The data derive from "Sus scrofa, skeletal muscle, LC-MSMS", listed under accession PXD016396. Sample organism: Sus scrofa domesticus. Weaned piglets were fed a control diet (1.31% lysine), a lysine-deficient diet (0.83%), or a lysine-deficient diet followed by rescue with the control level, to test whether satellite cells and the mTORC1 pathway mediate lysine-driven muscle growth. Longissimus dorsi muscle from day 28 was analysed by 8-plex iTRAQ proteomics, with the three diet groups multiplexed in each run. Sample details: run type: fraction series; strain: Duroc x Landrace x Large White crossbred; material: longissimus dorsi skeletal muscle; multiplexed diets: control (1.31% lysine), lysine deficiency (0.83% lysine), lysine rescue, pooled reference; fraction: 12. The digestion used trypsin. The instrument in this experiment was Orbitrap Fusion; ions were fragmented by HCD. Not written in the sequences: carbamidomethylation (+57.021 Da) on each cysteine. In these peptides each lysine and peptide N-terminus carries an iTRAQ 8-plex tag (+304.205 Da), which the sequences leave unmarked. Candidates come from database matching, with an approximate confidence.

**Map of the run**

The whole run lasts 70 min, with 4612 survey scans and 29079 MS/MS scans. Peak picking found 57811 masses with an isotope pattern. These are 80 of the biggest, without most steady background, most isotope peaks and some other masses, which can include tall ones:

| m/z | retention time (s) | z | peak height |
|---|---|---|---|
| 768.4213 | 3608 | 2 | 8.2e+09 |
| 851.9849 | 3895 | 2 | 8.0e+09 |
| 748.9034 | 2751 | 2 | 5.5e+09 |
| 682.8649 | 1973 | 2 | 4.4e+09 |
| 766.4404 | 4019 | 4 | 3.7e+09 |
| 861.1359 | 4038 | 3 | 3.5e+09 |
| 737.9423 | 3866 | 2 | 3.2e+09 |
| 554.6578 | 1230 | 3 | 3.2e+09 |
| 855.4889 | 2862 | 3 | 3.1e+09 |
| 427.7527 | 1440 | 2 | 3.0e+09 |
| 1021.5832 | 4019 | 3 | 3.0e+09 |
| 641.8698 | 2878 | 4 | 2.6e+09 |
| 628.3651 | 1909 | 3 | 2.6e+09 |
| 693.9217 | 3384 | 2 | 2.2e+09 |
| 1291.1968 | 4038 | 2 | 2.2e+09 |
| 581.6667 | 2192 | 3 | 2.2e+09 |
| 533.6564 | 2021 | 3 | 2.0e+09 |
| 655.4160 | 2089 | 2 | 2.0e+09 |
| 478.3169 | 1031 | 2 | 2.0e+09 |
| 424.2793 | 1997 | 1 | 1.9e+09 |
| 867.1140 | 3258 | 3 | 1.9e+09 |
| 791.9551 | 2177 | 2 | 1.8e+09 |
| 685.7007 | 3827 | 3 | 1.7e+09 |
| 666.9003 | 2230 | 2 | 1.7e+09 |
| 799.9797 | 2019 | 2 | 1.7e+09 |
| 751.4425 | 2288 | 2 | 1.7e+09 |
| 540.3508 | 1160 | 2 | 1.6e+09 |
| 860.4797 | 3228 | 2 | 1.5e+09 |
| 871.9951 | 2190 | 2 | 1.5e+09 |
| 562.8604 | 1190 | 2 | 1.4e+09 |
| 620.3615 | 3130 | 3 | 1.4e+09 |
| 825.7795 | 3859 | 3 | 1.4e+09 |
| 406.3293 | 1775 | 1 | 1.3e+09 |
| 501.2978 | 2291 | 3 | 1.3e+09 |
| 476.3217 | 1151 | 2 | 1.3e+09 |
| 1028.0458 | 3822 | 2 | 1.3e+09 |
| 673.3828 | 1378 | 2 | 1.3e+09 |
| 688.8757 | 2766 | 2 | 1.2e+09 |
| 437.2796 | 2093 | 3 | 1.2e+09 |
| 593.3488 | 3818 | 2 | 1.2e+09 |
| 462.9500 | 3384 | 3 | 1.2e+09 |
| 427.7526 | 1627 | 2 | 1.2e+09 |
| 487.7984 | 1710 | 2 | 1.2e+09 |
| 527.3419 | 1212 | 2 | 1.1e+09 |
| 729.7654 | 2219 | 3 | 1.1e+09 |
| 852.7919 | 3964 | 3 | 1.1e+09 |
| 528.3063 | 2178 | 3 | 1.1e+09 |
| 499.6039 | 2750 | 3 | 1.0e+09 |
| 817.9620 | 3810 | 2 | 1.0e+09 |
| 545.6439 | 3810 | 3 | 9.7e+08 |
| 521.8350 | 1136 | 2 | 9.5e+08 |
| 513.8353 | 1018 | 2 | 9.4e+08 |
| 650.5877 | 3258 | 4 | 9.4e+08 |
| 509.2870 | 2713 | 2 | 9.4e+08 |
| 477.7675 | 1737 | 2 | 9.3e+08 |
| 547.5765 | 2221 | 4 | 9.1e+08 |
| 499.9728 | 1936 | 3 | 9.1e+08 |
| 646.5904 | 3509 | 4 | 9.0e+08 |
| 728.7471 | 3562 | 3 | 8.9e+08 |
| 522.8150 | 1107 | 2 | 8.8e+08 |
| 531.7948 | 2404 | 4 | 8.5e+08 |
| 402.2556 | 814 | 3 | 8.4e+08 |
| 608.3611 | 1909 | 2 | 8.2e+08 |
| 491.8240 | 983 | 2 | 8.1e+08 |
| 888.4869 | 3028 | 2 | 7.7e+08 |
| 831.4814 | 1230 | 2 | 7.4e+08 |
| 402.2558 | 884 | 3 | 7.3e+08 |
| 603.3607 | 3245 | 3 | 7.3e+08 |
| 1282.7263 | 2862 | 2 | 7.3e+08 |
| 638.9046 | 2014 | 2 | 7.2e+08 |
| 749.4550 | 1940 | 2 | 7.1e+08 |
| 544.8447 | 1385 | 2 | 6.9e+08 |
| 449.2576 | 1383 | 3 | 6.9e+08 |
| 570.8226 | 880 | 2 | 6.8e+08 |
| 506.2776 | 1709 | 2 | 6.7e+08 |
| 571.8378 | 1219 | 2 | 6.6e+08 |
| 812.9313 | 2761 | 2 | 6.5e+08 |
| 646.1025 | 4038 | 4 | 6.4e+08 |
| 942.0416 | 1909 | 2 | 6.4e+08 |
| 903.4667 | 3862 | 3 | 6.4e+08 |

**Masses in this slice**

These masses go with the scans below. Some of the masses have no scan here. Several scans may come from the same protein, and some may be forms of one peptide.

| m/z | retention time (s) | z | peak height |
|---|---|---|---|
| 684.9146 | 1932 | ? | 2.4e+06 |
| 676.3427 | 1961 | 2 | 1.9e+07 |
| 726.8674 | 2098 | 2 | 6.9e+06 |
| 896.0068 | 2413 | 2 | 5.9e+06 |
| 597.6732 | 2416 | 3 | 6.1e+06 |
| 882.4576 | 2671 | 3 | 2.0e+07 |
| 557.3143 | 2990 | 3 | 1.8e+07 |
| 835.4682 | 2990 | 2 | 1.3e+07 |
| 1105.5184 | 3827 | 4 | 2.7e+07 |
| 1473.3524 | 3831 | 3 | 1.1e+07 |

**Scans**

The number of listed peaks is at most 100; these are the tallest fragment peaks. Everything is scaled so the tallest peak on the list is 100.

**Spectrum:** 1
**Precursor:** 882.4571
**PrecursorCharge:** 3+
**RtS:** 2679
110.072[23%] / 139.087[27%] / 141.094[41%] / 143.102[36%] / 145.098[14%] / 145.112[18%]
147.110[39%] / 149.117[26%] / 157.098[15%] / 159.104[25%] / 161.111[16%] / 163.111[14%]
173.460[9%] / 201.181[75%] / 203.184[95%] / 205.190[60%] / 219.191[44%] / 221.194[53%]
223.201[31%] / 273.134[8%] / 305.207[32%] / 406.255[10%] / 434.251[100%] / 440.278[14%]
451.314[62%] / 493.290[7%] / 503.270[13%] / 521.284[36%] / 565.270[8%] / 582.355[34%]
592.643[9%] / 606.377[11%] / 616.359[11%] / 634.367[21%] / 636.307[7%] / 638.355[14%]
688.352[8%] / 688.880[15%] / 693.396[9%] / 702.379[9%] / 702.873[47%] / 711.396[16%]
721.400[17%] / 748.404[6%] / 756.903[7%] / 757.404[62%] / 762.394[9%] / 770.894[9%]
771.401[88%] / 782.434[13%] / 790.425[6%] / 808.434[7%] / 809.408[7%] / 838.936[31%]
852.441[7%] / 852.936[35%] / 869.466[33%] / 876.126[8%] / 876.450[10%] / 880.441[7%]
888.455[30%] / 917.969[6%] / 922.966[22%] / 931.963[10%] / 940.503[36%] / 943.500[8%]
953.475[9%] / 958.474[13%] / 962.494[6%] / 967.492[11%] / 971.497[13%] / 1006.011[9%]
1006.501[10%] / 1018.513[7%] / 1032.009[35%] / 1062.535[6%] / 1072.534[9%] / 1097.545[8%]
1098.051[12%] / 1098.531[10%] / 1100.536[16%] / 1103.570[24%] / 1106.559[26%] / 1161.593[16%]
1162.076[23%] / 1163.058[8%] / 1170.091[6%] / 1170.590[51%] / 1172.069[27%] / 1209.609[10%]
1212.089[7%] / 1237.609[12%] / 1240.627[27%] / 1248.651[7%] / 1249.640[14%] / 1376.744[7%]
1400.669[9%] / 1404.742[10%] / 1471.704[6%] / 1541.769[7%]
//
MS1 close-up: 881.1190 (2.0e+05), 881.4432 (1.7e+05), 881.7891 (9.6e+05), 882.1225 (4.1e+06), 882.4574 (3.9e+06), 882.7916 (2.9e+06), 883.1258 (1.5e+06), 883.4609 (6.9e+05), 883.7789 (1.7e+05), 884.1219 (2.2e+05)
Peptide call: none found

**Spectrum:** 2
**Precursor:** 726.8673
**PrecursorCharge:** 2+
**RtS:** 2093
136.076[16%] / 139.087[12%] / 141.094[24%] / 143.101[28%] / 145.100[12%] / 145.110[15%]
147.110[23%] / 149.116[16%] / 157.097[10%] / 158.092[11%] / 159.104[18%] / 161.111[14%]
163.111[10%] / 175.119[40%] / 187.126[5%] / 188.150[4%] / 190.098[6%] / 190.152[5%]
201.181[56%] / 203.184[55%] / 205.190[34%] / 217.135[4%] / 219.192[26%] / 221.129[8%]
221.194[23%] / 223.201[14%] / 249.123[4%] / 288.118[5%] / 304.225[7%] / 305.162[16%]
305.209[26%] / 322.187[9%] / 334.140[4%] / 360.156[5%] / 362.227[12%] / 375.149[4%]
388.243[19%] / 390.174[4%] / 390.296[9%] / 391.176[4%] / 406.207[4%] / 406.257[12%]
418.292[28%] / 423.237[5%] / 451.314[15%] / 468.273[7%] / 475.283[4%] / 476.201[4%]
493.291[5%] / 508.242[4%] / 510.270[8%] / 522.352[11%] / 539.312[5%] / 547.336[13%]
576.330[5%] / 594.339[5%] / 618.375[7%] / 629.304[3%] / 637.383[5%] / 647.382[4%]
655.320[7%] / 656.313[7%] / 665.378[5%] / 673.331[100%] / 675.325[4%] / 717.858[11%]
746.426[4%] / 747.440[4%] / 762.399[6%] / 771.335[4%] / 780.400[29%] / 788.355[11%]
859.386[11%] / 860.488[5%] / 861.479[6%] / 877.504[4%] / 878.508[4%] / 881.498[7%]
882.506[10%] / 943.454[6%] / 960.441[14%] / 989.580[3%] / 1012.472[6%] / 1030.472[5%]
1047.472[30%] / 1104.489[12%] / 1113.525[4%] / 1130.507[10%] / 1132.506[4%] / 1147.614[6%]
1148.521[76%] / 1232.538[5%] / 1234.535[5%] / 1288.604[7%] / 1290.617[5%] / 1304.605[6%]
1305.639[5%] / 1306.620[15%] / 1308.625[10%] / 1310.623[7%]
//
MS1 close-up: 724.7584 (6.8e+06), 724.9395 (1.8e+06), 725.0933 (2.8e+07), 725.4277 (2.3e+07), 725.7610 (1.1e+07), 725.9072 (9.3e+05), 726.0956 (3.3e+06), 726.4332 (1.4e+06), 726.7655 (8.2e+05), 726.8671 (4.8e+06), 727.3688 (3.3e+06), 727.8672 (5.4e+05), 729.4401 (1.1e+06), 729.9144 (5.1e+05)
Peptide call: TSTADYSTFR
Assignment confidence: very strong
Annotation: y5 at 673.33 | y1 at 175.12 | y9 at 1047.47 | b5 at 780.40 | y2-NH3 at 305.16 | Y immonium at 136.08 | y8 at 960.44 | b1 at 406.26 | y6 at 788.36 | y1-NH3 at 158.09 | parent-H2O++ at 717.86 | y7 at 859.39 | y2 at 322.19 | y4 at 510.27 | y5-H2O at 655.32 | y5-NH3 at 656.31 | b5-H2O at 762.40 | b6 at 943.45 | b7-H2O at 1012.47 | b3 at 594.34 | y3 at 423.24 | a4 at 637.38 | b4 at 665.38 | b2 at 493.29 | b3-H2O at 576.33 | int TAD at 288.12 | b8-H2O at 1113.53 | y3-NH3 at 406.21 | b2-H2O at 475.28 | y6-NH3 at 771.34 | int STAD at 375.15

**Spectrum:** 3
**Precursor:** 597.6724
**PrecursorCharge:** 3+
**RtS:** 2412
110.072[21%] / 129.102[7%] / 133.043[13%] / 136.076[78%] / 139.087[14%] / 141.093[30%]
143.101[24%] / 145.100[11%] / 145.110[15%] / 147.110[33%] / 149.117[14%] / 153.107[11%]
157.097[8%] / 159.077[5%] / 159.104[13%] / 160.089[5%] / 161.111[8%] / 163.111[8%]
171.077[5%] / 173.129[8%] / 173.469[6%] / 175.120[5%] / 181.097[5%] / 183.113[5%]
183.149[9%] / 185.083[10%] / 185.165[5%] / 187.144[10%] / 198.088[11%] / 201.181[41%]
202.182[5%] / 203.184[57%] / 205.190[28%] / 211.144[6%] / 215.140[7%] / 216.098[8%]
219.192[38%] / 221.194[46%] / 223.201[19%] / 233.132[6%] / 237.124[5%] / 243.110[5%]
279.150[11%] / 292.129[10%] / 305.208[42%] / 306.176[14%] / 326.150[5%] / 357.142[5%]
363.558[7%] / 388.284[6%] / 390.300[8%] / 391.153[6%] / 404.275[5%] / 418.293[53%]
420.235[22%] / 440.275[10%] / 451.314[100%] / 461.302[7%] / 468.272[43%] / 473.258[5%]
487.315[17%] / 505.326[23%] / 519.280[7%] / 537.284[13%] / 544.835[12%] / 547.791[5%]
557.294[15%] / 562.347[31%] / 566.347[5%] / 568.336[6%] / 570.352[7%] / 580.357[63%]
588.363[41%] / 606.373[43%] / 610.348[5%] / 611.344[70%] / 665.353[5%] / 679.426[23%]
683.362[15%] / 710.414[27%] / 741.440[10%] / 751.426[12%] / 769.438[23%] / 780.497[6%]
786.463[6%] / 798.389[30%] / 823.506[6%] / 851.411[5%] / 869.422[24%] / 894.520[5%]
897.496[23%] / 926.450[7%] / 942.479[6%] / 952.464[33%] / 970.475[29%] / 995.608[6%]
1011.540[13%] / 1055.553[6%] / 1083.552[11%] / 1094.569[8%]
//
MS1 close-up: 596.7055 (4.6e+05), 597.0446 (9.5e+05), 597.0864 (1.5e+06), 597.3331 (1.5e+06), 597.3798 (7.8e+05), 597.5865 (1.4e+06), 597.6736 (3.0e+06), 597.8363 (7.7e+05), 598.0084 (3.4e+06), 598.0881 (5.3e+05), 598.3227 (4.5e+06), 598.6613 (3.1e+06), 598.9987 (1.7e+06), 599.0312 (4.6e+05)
Peptide call: LSTYQNTVEK
Assignment confidence: very strong
Annotation: y1 at 451.31 | Y immonium at 136.08 | y2 at 580.36 | b1 at 418.29 | b3 at 606.37 | b3-H2O at 588.36 | y2-H2O at 562.35 | b5 at 897.50 | b4 at 769.44 | b2 at 505.33 | y3 at 679.43 | b2-H2O at 487.32 | b6 at 1011.54 | b4-H2O at 751.43 | a4 at 741.44 | b7-H2O at 1094.57 | a1 at 390.30 | y5 at 894.52

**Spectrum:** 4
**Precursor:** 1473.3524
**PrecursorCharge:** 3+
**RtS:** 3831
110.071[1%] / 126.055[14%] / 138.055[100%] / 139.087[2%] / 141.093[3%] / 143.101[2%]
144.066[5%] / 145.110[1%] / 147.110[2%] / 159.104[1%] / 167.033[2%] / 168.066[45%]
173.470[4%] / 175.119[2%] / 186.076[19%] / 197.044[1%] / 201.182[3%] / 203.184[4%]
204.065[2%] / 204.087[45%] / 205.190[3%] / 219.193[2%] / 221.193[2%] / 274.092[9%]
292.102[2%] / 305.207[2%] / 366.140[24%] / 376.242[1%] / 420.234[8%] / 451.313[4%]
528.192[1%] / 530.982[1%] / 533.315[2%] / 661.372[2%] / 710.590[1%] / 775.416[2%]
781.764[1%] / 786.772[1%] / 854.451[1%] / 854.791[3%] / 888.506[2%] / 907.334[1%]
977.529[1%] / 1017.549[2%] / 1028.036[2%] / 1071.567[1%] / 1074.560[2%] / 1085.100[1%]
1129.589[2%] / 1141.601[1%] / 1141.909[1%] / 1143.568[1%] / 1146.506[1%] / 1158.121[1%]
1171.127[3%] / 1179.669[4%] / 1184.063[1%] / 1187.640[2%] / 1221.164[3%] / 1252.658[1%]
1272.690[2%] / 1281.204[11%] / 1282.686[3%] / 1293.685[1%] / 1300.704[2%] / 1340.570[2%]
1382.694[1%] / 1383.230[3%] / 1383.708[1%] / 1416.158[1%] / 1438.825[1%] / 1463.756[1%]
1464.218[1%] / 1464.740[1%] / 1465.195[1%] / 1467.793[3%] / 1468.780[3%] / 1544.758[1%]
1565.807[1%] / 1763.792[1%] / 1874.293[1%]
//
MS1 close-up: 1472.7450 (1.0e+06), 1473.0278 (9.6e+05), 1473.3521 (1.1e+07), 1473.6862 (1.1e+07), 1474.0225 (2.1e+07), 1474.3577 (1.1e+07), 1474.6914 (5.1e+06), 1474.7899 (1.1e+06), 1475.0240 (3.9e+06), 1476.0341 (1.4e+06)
Peptide call: DLQNLEGILHQVENK, glycosylated (about 2060 Da of glycan, composition uncertain)
Assignment confidence: strong
Annotation: HexNAc fragment oxonium at 138.06 | HexNAc oxonium at 204.09 | HexNAc-2H2O oxonium at 168.07 | HexHexNAc oxonium at 366.14 | HexNAc-H2O oxonium at 186.08 | Y1++ at 1281.20 | NeuAc-H2O oxonium at 274.09 | b1 at 420.23 | HexNAc fragment oxonium at 144.07 | y1 at 451.31 | b8 at 1187.64 | NeuAc oxonium at 292.10 | b3 at 661.37 | b4 at 775.42 | cleaved tag at 305.21 | b7 at 1074.56 | b2 at 533.32 | b6 at 1017.55 | b5 at 888.51 | Y3++ at 1463.76 | Y0+++ at 786.77 | Hex2HexNAc oxonium at 528.19 | H immonium at 110.07

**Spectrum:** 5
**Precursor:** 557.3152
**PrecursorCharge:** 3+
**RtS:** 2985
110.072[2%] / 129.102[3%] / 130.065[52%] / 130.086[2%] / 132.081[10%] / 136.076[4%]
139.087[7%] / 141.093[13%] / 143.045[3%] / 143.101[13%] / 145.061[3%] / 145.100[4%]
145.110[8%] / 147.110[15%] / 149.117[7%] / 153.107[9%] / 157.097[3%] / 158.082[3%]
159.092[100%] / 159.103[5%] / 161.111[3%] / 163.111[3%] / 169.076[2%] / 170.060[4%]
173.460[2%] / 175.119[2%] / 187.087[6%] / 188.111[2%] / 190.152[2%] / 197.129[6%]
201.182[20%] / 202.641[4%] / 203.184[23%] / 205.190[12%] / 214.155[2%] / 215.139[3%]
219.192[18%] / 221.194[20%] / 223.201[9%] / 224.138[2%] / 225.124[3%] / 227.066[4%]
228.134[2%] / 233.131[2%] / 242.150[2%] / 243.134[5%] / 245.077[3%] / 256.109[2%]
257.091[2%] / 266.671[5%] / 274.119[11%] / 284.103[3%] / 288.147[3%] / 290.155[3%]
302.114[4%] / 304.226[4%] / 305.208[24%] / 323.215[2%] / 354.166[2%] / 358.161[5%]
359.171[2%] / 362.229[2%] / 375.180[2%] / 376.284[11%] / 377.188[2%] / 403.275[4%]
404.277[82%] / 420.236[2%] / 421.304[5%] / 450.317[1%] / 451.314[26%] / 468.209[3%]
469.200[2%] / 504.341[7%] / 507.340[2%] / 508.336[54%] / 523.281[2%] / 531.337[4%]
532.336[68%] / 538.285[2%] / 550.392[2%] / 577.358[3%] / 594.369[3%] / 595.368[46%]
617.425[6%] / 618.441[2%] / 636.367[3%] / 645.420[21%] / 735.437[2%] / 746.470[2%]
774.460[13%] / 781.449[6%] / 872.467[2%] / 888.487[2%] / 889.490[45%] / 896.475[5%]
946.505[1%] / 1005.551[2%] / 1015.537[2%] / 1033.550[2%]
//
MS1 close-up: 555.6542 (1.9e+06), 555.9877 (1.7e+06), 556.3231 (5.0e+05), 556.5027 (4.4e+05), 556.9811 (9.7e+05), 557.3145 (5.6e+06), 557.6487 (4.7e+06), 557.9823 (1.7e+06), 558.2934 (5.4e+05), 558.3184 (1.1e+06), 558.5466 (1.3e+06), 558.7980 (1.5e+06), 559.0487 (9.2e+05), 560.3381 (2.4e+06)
Peptide call: VQLEDWSGK
Assignment confidence: very strong
Annotation: W immonium at 159.09 | b1 at 404.28 | b2 at 532.34 | y2 at 508.34 | y3 at 595.37 | b5 at 889.49 | y1 at 451.31 | cleaved tag at 305.21 | b3 at 645.42 | b4 at 774.46 | int WS at 274.12 | a1 at 376.28 | a2 at 504.34 | y4 at 781.45 | a3 at 617.43 | y5 at 896.48 | int LE at 243.13 | int LED at 358.16 | int ED-H2O at 227.07 | int DW at 302.11 | int ED at 245.08 | int LE-CO at 215.14 | int LE-H2O at 225.12 | y3-H2O at 577.36 | int SG at 145.06 | a4 at 746.47 | int QL at 242.15 | b5-NH3 at 872.47 | int WS-H2O at 256.11 | int QL-CO at 214.16

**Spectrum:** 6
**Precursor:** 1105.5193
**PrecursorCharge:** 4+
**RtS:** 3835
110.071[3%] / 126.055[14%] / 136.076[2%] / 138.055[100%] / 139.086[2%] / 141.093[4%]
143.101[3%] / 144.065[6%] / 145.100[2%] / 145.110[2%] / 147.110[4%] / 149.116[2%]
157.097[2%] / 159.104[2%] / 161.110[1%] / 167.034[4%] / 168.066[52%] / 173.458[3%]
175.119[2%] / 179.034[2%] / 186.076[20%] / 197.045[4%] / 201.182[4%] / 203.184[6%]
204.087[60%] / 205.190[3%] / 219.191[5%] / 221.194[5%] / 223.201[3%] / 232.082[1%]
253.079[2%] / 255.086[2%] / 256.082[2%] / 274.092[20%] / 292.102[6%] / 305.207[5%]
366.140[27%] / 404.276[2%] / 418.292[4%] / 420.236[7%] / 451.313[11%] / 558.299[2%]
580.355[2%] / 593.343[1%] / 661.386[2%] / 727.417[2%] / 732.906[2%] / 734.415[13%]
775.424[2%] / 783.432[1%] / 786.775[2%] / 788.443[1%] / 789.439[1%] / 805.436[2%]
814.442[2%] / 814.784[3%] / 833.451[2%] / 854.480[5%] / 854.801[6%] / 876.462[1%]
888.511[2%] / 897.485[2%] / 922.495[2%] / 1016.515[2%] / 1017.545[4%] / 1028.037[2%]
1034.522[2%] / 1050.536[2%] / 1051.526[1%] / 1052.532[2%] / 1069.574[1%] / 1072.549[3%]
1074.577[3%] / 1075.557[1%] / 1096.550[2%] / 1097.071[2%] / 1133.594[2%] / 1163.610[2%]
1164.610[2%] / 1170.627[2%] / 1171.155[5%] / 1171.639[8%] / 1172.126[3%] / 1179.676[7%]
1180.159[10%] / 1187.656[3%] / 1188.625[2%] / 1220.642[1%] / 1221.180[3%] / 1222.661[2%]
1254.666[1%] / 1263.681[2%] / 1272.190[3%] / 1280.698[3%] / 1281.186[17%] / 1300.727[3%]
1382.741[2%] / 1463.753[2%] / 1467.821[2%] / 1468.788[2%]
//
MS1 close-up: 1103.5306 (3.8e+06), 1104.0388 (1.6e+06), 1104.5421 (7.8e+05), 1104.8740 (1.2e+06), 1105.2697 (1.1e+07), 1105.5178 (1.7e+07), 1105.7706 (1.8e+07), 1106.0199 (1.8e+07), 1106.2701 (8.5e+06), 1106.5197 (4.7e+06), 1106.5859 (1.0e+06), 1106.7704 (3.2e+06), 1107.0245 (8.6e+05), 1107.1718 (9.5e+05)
Peptide call: DLQNLEGILHQVENK carrying about 2061 Da of N-glycan of unsettled composition
Assignment confidence: strong
Annotation: HexNAc fragment oxonium at 138.06 | HexNAc oxonium at 204.09 | HexNAc-2H2O oxonium at 168.07 | HexHexNAc oxonium at 366.14 | HexNAc-H2O oxonium at 186.08 | Y1++ at 1281.19 | y1 at 451.31 | b1 at 420.24 | Y0++ at 1179.68 | HexNAc fragment oxonium at 144.07 | Y1+++ at 854.48 | b6 at 1017.55 | H immonium at 110.07 | b7 at 1074.58 | b8 at 1187.66 | b9 at 1300.73 | b5 at 888.51 | b13++ at 897.49 | b4 at 775.42 | Y2++ at 1382.74 | b3 at 661.39 | b8-NH3 at 1170.63 | Y0+++ at 786.78 | Y3++ at 1463.75 | b11++ at 783.43

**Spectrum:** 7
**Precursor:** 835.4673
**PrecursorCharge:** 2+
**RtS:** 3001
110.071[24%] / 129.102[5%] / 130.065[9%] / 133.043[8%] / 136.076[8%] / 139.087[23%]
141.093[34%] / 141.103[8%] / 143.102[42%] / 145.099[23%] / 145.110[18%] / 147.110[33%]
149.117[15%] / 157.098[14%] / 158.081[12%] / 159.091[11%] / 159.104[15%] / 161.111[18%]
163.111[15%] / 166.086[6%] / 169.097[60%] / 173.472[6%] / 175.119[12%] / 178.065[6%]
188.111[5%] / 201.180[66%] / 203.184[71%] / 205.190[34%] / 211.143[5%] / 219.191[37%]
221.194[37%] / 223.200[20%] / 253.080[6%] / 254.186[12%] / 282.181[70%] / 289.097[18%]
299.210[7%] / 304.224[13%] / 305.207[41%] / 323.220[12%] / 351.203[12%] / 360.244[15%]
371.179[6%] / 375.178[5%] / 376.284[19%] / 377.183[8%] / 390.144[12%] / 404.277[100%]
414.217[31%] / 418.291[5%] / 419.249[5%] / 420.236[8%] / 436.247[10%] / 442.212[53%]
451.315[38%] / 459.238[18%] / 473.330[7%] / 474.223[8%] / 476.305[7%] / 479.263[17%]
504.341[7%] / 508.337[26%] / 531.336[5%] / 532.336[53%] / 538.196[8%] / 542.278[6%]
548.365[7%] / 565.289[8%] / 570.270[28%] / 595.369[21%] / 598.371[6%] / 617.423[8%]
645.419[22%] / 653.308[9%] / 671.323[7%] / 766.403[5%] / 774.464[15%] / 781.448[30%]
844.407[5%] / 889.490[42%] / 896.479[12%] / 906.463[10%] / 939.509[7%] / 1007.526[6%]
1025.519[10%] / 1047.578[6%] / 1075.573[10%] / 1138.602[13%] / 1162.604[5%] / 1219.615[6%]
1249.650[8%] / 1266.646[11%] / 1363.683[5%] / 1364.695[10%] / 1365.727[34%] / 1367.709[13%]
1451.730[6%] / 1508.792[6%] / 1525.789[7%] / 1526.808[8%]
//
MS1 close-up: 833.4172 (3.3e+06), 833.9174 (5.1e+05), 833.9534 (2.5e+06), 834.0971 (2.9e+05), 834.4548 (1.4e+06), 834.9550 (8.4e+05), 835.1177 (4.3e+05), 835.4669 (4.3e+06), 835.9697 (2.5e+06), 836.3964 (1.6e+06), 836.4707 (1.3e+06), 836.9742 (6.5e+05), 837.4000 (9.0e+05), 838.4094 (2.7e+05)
Same neutral mass as scan 5, at another charge and at about the same time. Recurring here: scan 5's b3, b4, b5, y1, y2, y3, y4 and y5.
Peptide call: VQLEDWSGK
Assignment confidence: very strong
Annotation: b1 at 404.28 | b2 at 532.34 | b5 at 889.49 | y1 at 451.32 | y4 at 781.45 | y2 at 508.34 | b3 at 645.42 | y3 at 595.37 | a1 at 376.28 | b4 at 774.46 | y7 at 1138.60 | y5 at 896.48 | W immonium at 159.09 | y8 at 1266.65 | b6 at 1075.57 | y6 at 1025.52 | y8-NH3 at 1249.65 | a3 at 617.42 | a2 at 504.34 | b8 at 1219.62 | a6 at 1047.58 | b7 at 1162.60

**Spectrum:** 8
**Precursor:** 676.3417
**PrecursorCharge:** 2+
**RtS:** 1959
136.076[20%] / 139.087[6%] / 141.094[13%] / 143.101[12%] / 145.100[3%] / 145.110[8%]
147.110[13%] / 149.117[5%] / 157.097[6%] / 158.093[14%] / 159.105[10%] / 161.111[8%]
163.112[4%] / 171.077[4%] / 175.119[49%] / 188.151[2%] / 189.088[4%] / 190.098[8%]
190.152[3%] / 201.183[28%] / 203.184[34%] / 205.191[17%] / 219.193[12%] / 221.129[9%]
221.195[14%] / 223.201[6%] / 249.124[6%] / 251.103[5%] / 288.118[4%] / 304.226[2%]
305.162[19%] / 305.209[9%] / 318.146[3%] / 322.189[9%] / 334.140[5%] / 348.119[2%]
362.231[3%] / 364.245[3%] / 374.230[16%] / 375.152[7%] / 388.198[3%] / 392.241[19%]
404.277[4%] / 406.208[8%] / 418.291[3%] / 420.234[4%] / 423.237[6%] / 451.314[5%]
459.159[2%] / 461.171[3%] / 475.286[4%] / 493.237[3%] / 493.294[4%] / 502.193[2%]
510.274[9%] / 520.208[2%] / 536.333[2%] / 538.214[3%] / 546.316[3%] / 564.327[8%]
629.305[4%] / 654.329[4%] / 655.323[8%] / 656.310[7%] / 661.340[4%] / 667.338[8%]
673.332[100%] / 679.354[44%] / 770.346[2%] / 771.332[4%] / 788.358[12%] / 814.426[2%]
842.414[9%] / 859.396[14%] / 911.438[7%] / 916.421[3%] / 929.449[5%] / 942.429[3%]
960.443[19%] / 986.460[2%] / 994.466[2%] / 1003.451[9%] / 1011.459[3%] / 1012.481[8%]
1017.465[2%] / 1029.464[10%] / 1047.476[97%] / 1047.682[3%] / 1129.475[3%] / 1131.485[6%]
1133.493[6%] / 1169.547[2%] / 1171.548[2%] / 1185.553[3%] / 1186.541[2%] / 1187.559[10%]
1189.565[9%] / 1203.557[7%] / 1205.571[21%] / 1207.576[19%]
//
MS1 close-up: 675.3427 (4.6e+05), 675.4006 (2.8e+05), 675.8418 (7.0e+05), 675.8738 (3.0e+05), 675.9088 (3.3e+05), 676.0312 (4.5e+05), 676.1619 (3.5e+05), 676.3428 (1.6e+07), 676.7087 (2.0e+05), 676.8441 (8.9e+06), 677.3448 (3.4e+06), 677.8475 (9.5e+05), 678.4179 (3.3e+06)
Against scan 2, this peptide measures about 101.05 Da lighter. The peaks in common include scan 2's y1, y2, y3, y4, y5, y6, y7 and y8. Moved by the same mass: scan 2's b2 to 392.24 (b1 here), b3 to 493.29 (b2 here), b4 to 564.33 (b3 here), b5 to 679.35 (b4 here), b6 to 842.41 (b5 here).
Peptide call: STADYSTFR
Assignment confidence: very strong
Annotation: y5 at 673.33 | y1 at 175.12 | b4 at 679.35 | Y immonium at 136.08 | y8 at 960.44 | y2-NH3 at 305.16 | b1 at 392.24 | y1-NH3 at 158.09 | y7 at 859.40 | y6 at 788.36 | y2 at 322.19 | int TF-CO at 221.13 | b5 at 842.41 | y4 at 510.27 | parent-H2O++ at 667.34 | y5-H2O at 655.32 | b3 at 564.33 | y3-NH3 at 406.21 | b7-H2O at 1012.48 | y5-NH3 at 656.31 | b6-H2O at 911.44 | y3 at 423.24 | int TF at 249.12 | int YS at 251.10 | b6 at 929.45 | b2-H2O at 475.29 | b4-H2O at 661.34 | int TAD at 288.12 | int ST at 189.09 | int ST-H2O at 171.08 | b2 at 493.29 | y6-NH3 at 771.33 | y4-NH3 at 493.24 | b3-H2O at 546.32 | a1 at 364.25 | y8-H2O at 942.43 | a5 at 814.43 | a3 at 536.33 | y6-H2O at 770.35

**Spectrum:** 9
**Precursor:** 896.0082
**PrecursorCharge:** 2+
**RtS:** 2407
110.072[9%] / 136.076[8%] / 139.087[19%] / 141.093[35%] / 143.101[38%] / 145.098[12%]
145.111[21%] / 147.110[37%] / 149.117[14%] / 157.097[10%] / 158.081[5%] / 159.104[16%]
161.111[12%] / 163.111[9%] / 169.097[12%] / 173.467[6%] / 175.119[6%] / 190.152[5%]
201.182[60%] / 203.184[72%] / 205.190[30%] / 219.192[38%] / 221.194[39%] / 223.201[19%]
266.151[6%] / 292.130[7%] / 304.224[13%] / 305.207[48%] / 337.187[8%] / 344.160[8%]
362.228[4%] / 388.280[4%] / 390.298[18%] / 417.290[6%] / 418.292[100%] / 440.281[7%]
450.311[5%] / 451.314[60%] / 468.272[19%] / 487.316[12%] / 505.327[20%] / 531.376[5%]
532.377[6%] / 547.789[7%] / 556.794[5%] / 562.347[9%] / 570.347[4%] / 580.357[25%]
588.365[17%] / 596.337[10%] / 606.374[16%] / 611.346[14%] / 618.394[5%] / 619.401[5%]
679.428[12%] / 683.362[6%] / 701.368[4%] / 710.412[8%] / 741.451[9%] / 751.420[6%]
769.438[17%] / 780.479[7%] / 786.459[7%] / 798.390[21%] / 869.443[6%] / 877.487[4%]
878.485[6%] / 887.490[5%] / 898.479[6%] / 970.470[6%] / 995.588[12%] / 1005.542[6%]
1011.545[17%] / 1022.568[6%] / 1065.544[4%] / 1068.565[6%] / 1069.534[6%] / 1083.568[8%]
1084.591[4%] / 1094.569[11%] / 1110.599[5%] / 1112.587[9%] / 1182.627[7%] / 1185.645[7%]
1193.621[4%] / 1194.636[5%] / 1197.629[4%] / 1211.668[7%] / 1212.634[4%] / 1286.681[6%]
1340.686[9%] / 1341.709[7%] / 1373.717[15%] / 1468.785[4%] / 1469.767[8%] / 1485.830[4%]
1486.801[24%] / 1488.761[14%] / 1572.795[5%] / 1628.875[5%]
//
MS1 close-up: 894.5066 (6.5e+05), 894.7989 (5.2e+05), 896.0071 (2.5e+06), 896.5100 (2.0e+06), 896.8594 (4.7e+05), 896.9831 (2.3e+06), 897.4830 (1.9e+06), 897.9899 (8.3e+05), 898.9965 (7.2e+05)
Same neutral mass as scan 3, at another charge and at about the same time. Recurring here: that scan's b1, b2, b3, b4, b6, y1, y2 and y3.
Peptide call: LSTYQNTVEK
Assignment confidence: very strong
Annotation: b1 at 418.29 | y1 at 451.31 | y2 at 580.36 | b2 at 505.33 | a1 at 390.30 | b6 at 1011.55 | b3-H2O at 588.37 | b4 at 769.44 | b3 at 606.37 | y9 at 1373.72 | y3 at 679.43 | b2-H2O at 487.32 | b7-H2O at 1094.57 | b9 at 1340.69 | b7 at 1112.59 | y2-H2O at 562.35 | Y immonium at 136.08 | b8 at 1211.67 | y4 at 780.48 | y7 at 1185.65 | y6-NH3 at 1005.54 | b4-H2O at 751.42 | y8 at 1286.68 | y6 at 1022.57 | parent-NH3++ at 887.49 | b8-NH3 at 1194.64 | y5-NH3 at 877.49 | a7 at 1084.59

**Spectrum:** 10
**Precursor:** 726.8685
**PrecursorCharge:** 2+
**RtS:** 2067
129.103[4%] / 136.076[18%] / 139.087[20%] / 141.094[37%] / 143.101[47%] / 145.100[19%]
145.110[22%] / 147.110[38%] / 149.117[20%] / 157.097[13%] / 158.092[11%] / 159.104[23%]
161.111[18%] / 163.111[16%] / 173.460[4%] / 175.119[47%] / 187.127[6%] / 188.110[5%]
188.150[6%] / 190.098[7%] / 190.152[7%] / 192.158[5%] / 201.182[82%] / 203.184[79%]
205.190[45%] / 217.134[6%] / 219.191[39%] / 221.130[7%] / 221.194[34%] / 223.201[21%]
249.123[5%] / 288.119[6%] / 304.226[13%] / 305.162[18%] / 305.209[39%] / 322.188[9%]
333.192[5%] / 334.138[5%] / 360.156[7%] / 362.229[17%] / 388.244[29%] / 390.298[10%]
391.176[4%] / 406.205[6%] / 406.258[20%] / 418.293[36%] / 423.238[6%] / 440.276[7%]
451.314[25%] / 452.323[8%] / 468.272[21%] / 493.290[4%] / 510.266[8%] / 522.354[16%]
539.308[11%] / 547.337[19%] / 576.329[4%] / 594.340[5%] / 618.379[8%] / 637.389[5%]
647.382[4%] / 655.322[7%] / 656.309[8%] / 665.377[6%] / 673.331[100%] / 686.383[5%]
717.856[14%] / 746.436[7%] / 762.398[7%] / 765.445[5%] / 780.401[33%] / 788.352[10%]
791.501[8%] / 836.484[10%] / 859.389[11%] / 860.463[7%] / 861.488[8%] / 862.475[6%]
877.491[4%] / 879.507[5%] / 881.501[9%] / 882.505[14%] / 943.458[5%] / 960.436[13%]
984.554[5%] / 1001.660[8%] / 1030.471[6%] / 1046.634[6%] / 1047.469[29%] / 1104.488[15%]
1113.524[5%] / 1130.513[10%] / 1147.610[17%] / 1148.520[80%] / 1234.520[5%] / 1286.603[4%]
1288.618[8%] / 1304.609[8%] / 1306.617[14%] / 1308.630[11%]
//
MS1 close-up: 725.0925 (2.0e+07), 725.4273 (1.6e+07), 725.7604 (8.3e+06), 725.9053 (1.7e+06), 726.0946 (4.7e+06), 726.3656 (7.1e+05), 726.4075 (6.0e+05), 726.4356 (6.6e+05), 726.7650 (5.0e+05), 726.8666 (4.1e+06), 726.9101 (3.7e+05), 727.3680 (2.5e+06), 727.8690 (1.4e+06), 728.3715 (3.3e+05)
The same precursor as scan 2 and at about the same time. The peaks in common include that scan's y2, y3, y4, y5, y6, y7, y8 and y9.
Peptide call: TSTADYSTFR
Assignment confidence: very strong
Annotation: y5 at 673.33 | y1 at 175.12 | cleaved tag at 305.21 | b5 at 780.40 | y9 at 1047.47 | b1 at 406.26 | y2-NH3 at 305.16 | Y immonium at 136.08 | parent-H2O++ at 717.86 | y8 at 960.44 | y7 at 859.39 | y1-NH3 at 158.09 | y6 at 788.35 | y2 at 322.19 | y4 at 510.27 | y5-NH3 at 656.31 | y5-H2O at 655.32 | b5-H2O at 762.40 | b4 at 665.38 | y3 at 423.24 | y3-NH3 at 406.21 | int TAD at 288.12 | b6 at 943.46 | b3 at 594.34 | b8-H2O at 1113.52 | b2 at 493.29 | b3-H2O at 576.33

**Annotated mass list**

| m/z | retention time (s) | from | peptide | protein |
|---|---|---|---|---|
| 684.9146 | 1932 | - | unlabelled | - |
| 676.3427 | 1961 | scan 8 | STADYSTFR | FGG |
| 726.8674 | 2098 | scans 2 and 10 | TSTADYSTFR | FGG |
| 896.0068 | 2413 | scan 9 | LSTYQNTVEK | FGG |
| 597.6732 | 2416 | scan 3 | LSTYQNTVEK | FGG |
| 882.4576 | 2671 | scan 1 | unlabelled | - |
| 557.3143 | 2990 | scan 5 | VQLEDWSGK | FGG |
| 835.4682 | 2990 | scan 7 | VQLEDWSGK | FGG |
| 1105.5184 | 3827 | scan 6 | DLQNLEGILHQVENK with an N-glycan of about 2061 Da, composition not settled | FGG |
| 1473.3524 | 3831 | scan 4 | DLQNLEGILHQVENK plus an N-glycan near 2060 Da; its composition is open | FGG |

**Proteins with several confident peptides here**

- Scans 2, 3, 4, 5, 6, 7, 8, 9 and 10: 5 peptides of Fibrinogen gamma chain (FGG, A0A8D1JIK3). These scans cover residues 56-80 and 275-293 of its 454 residues.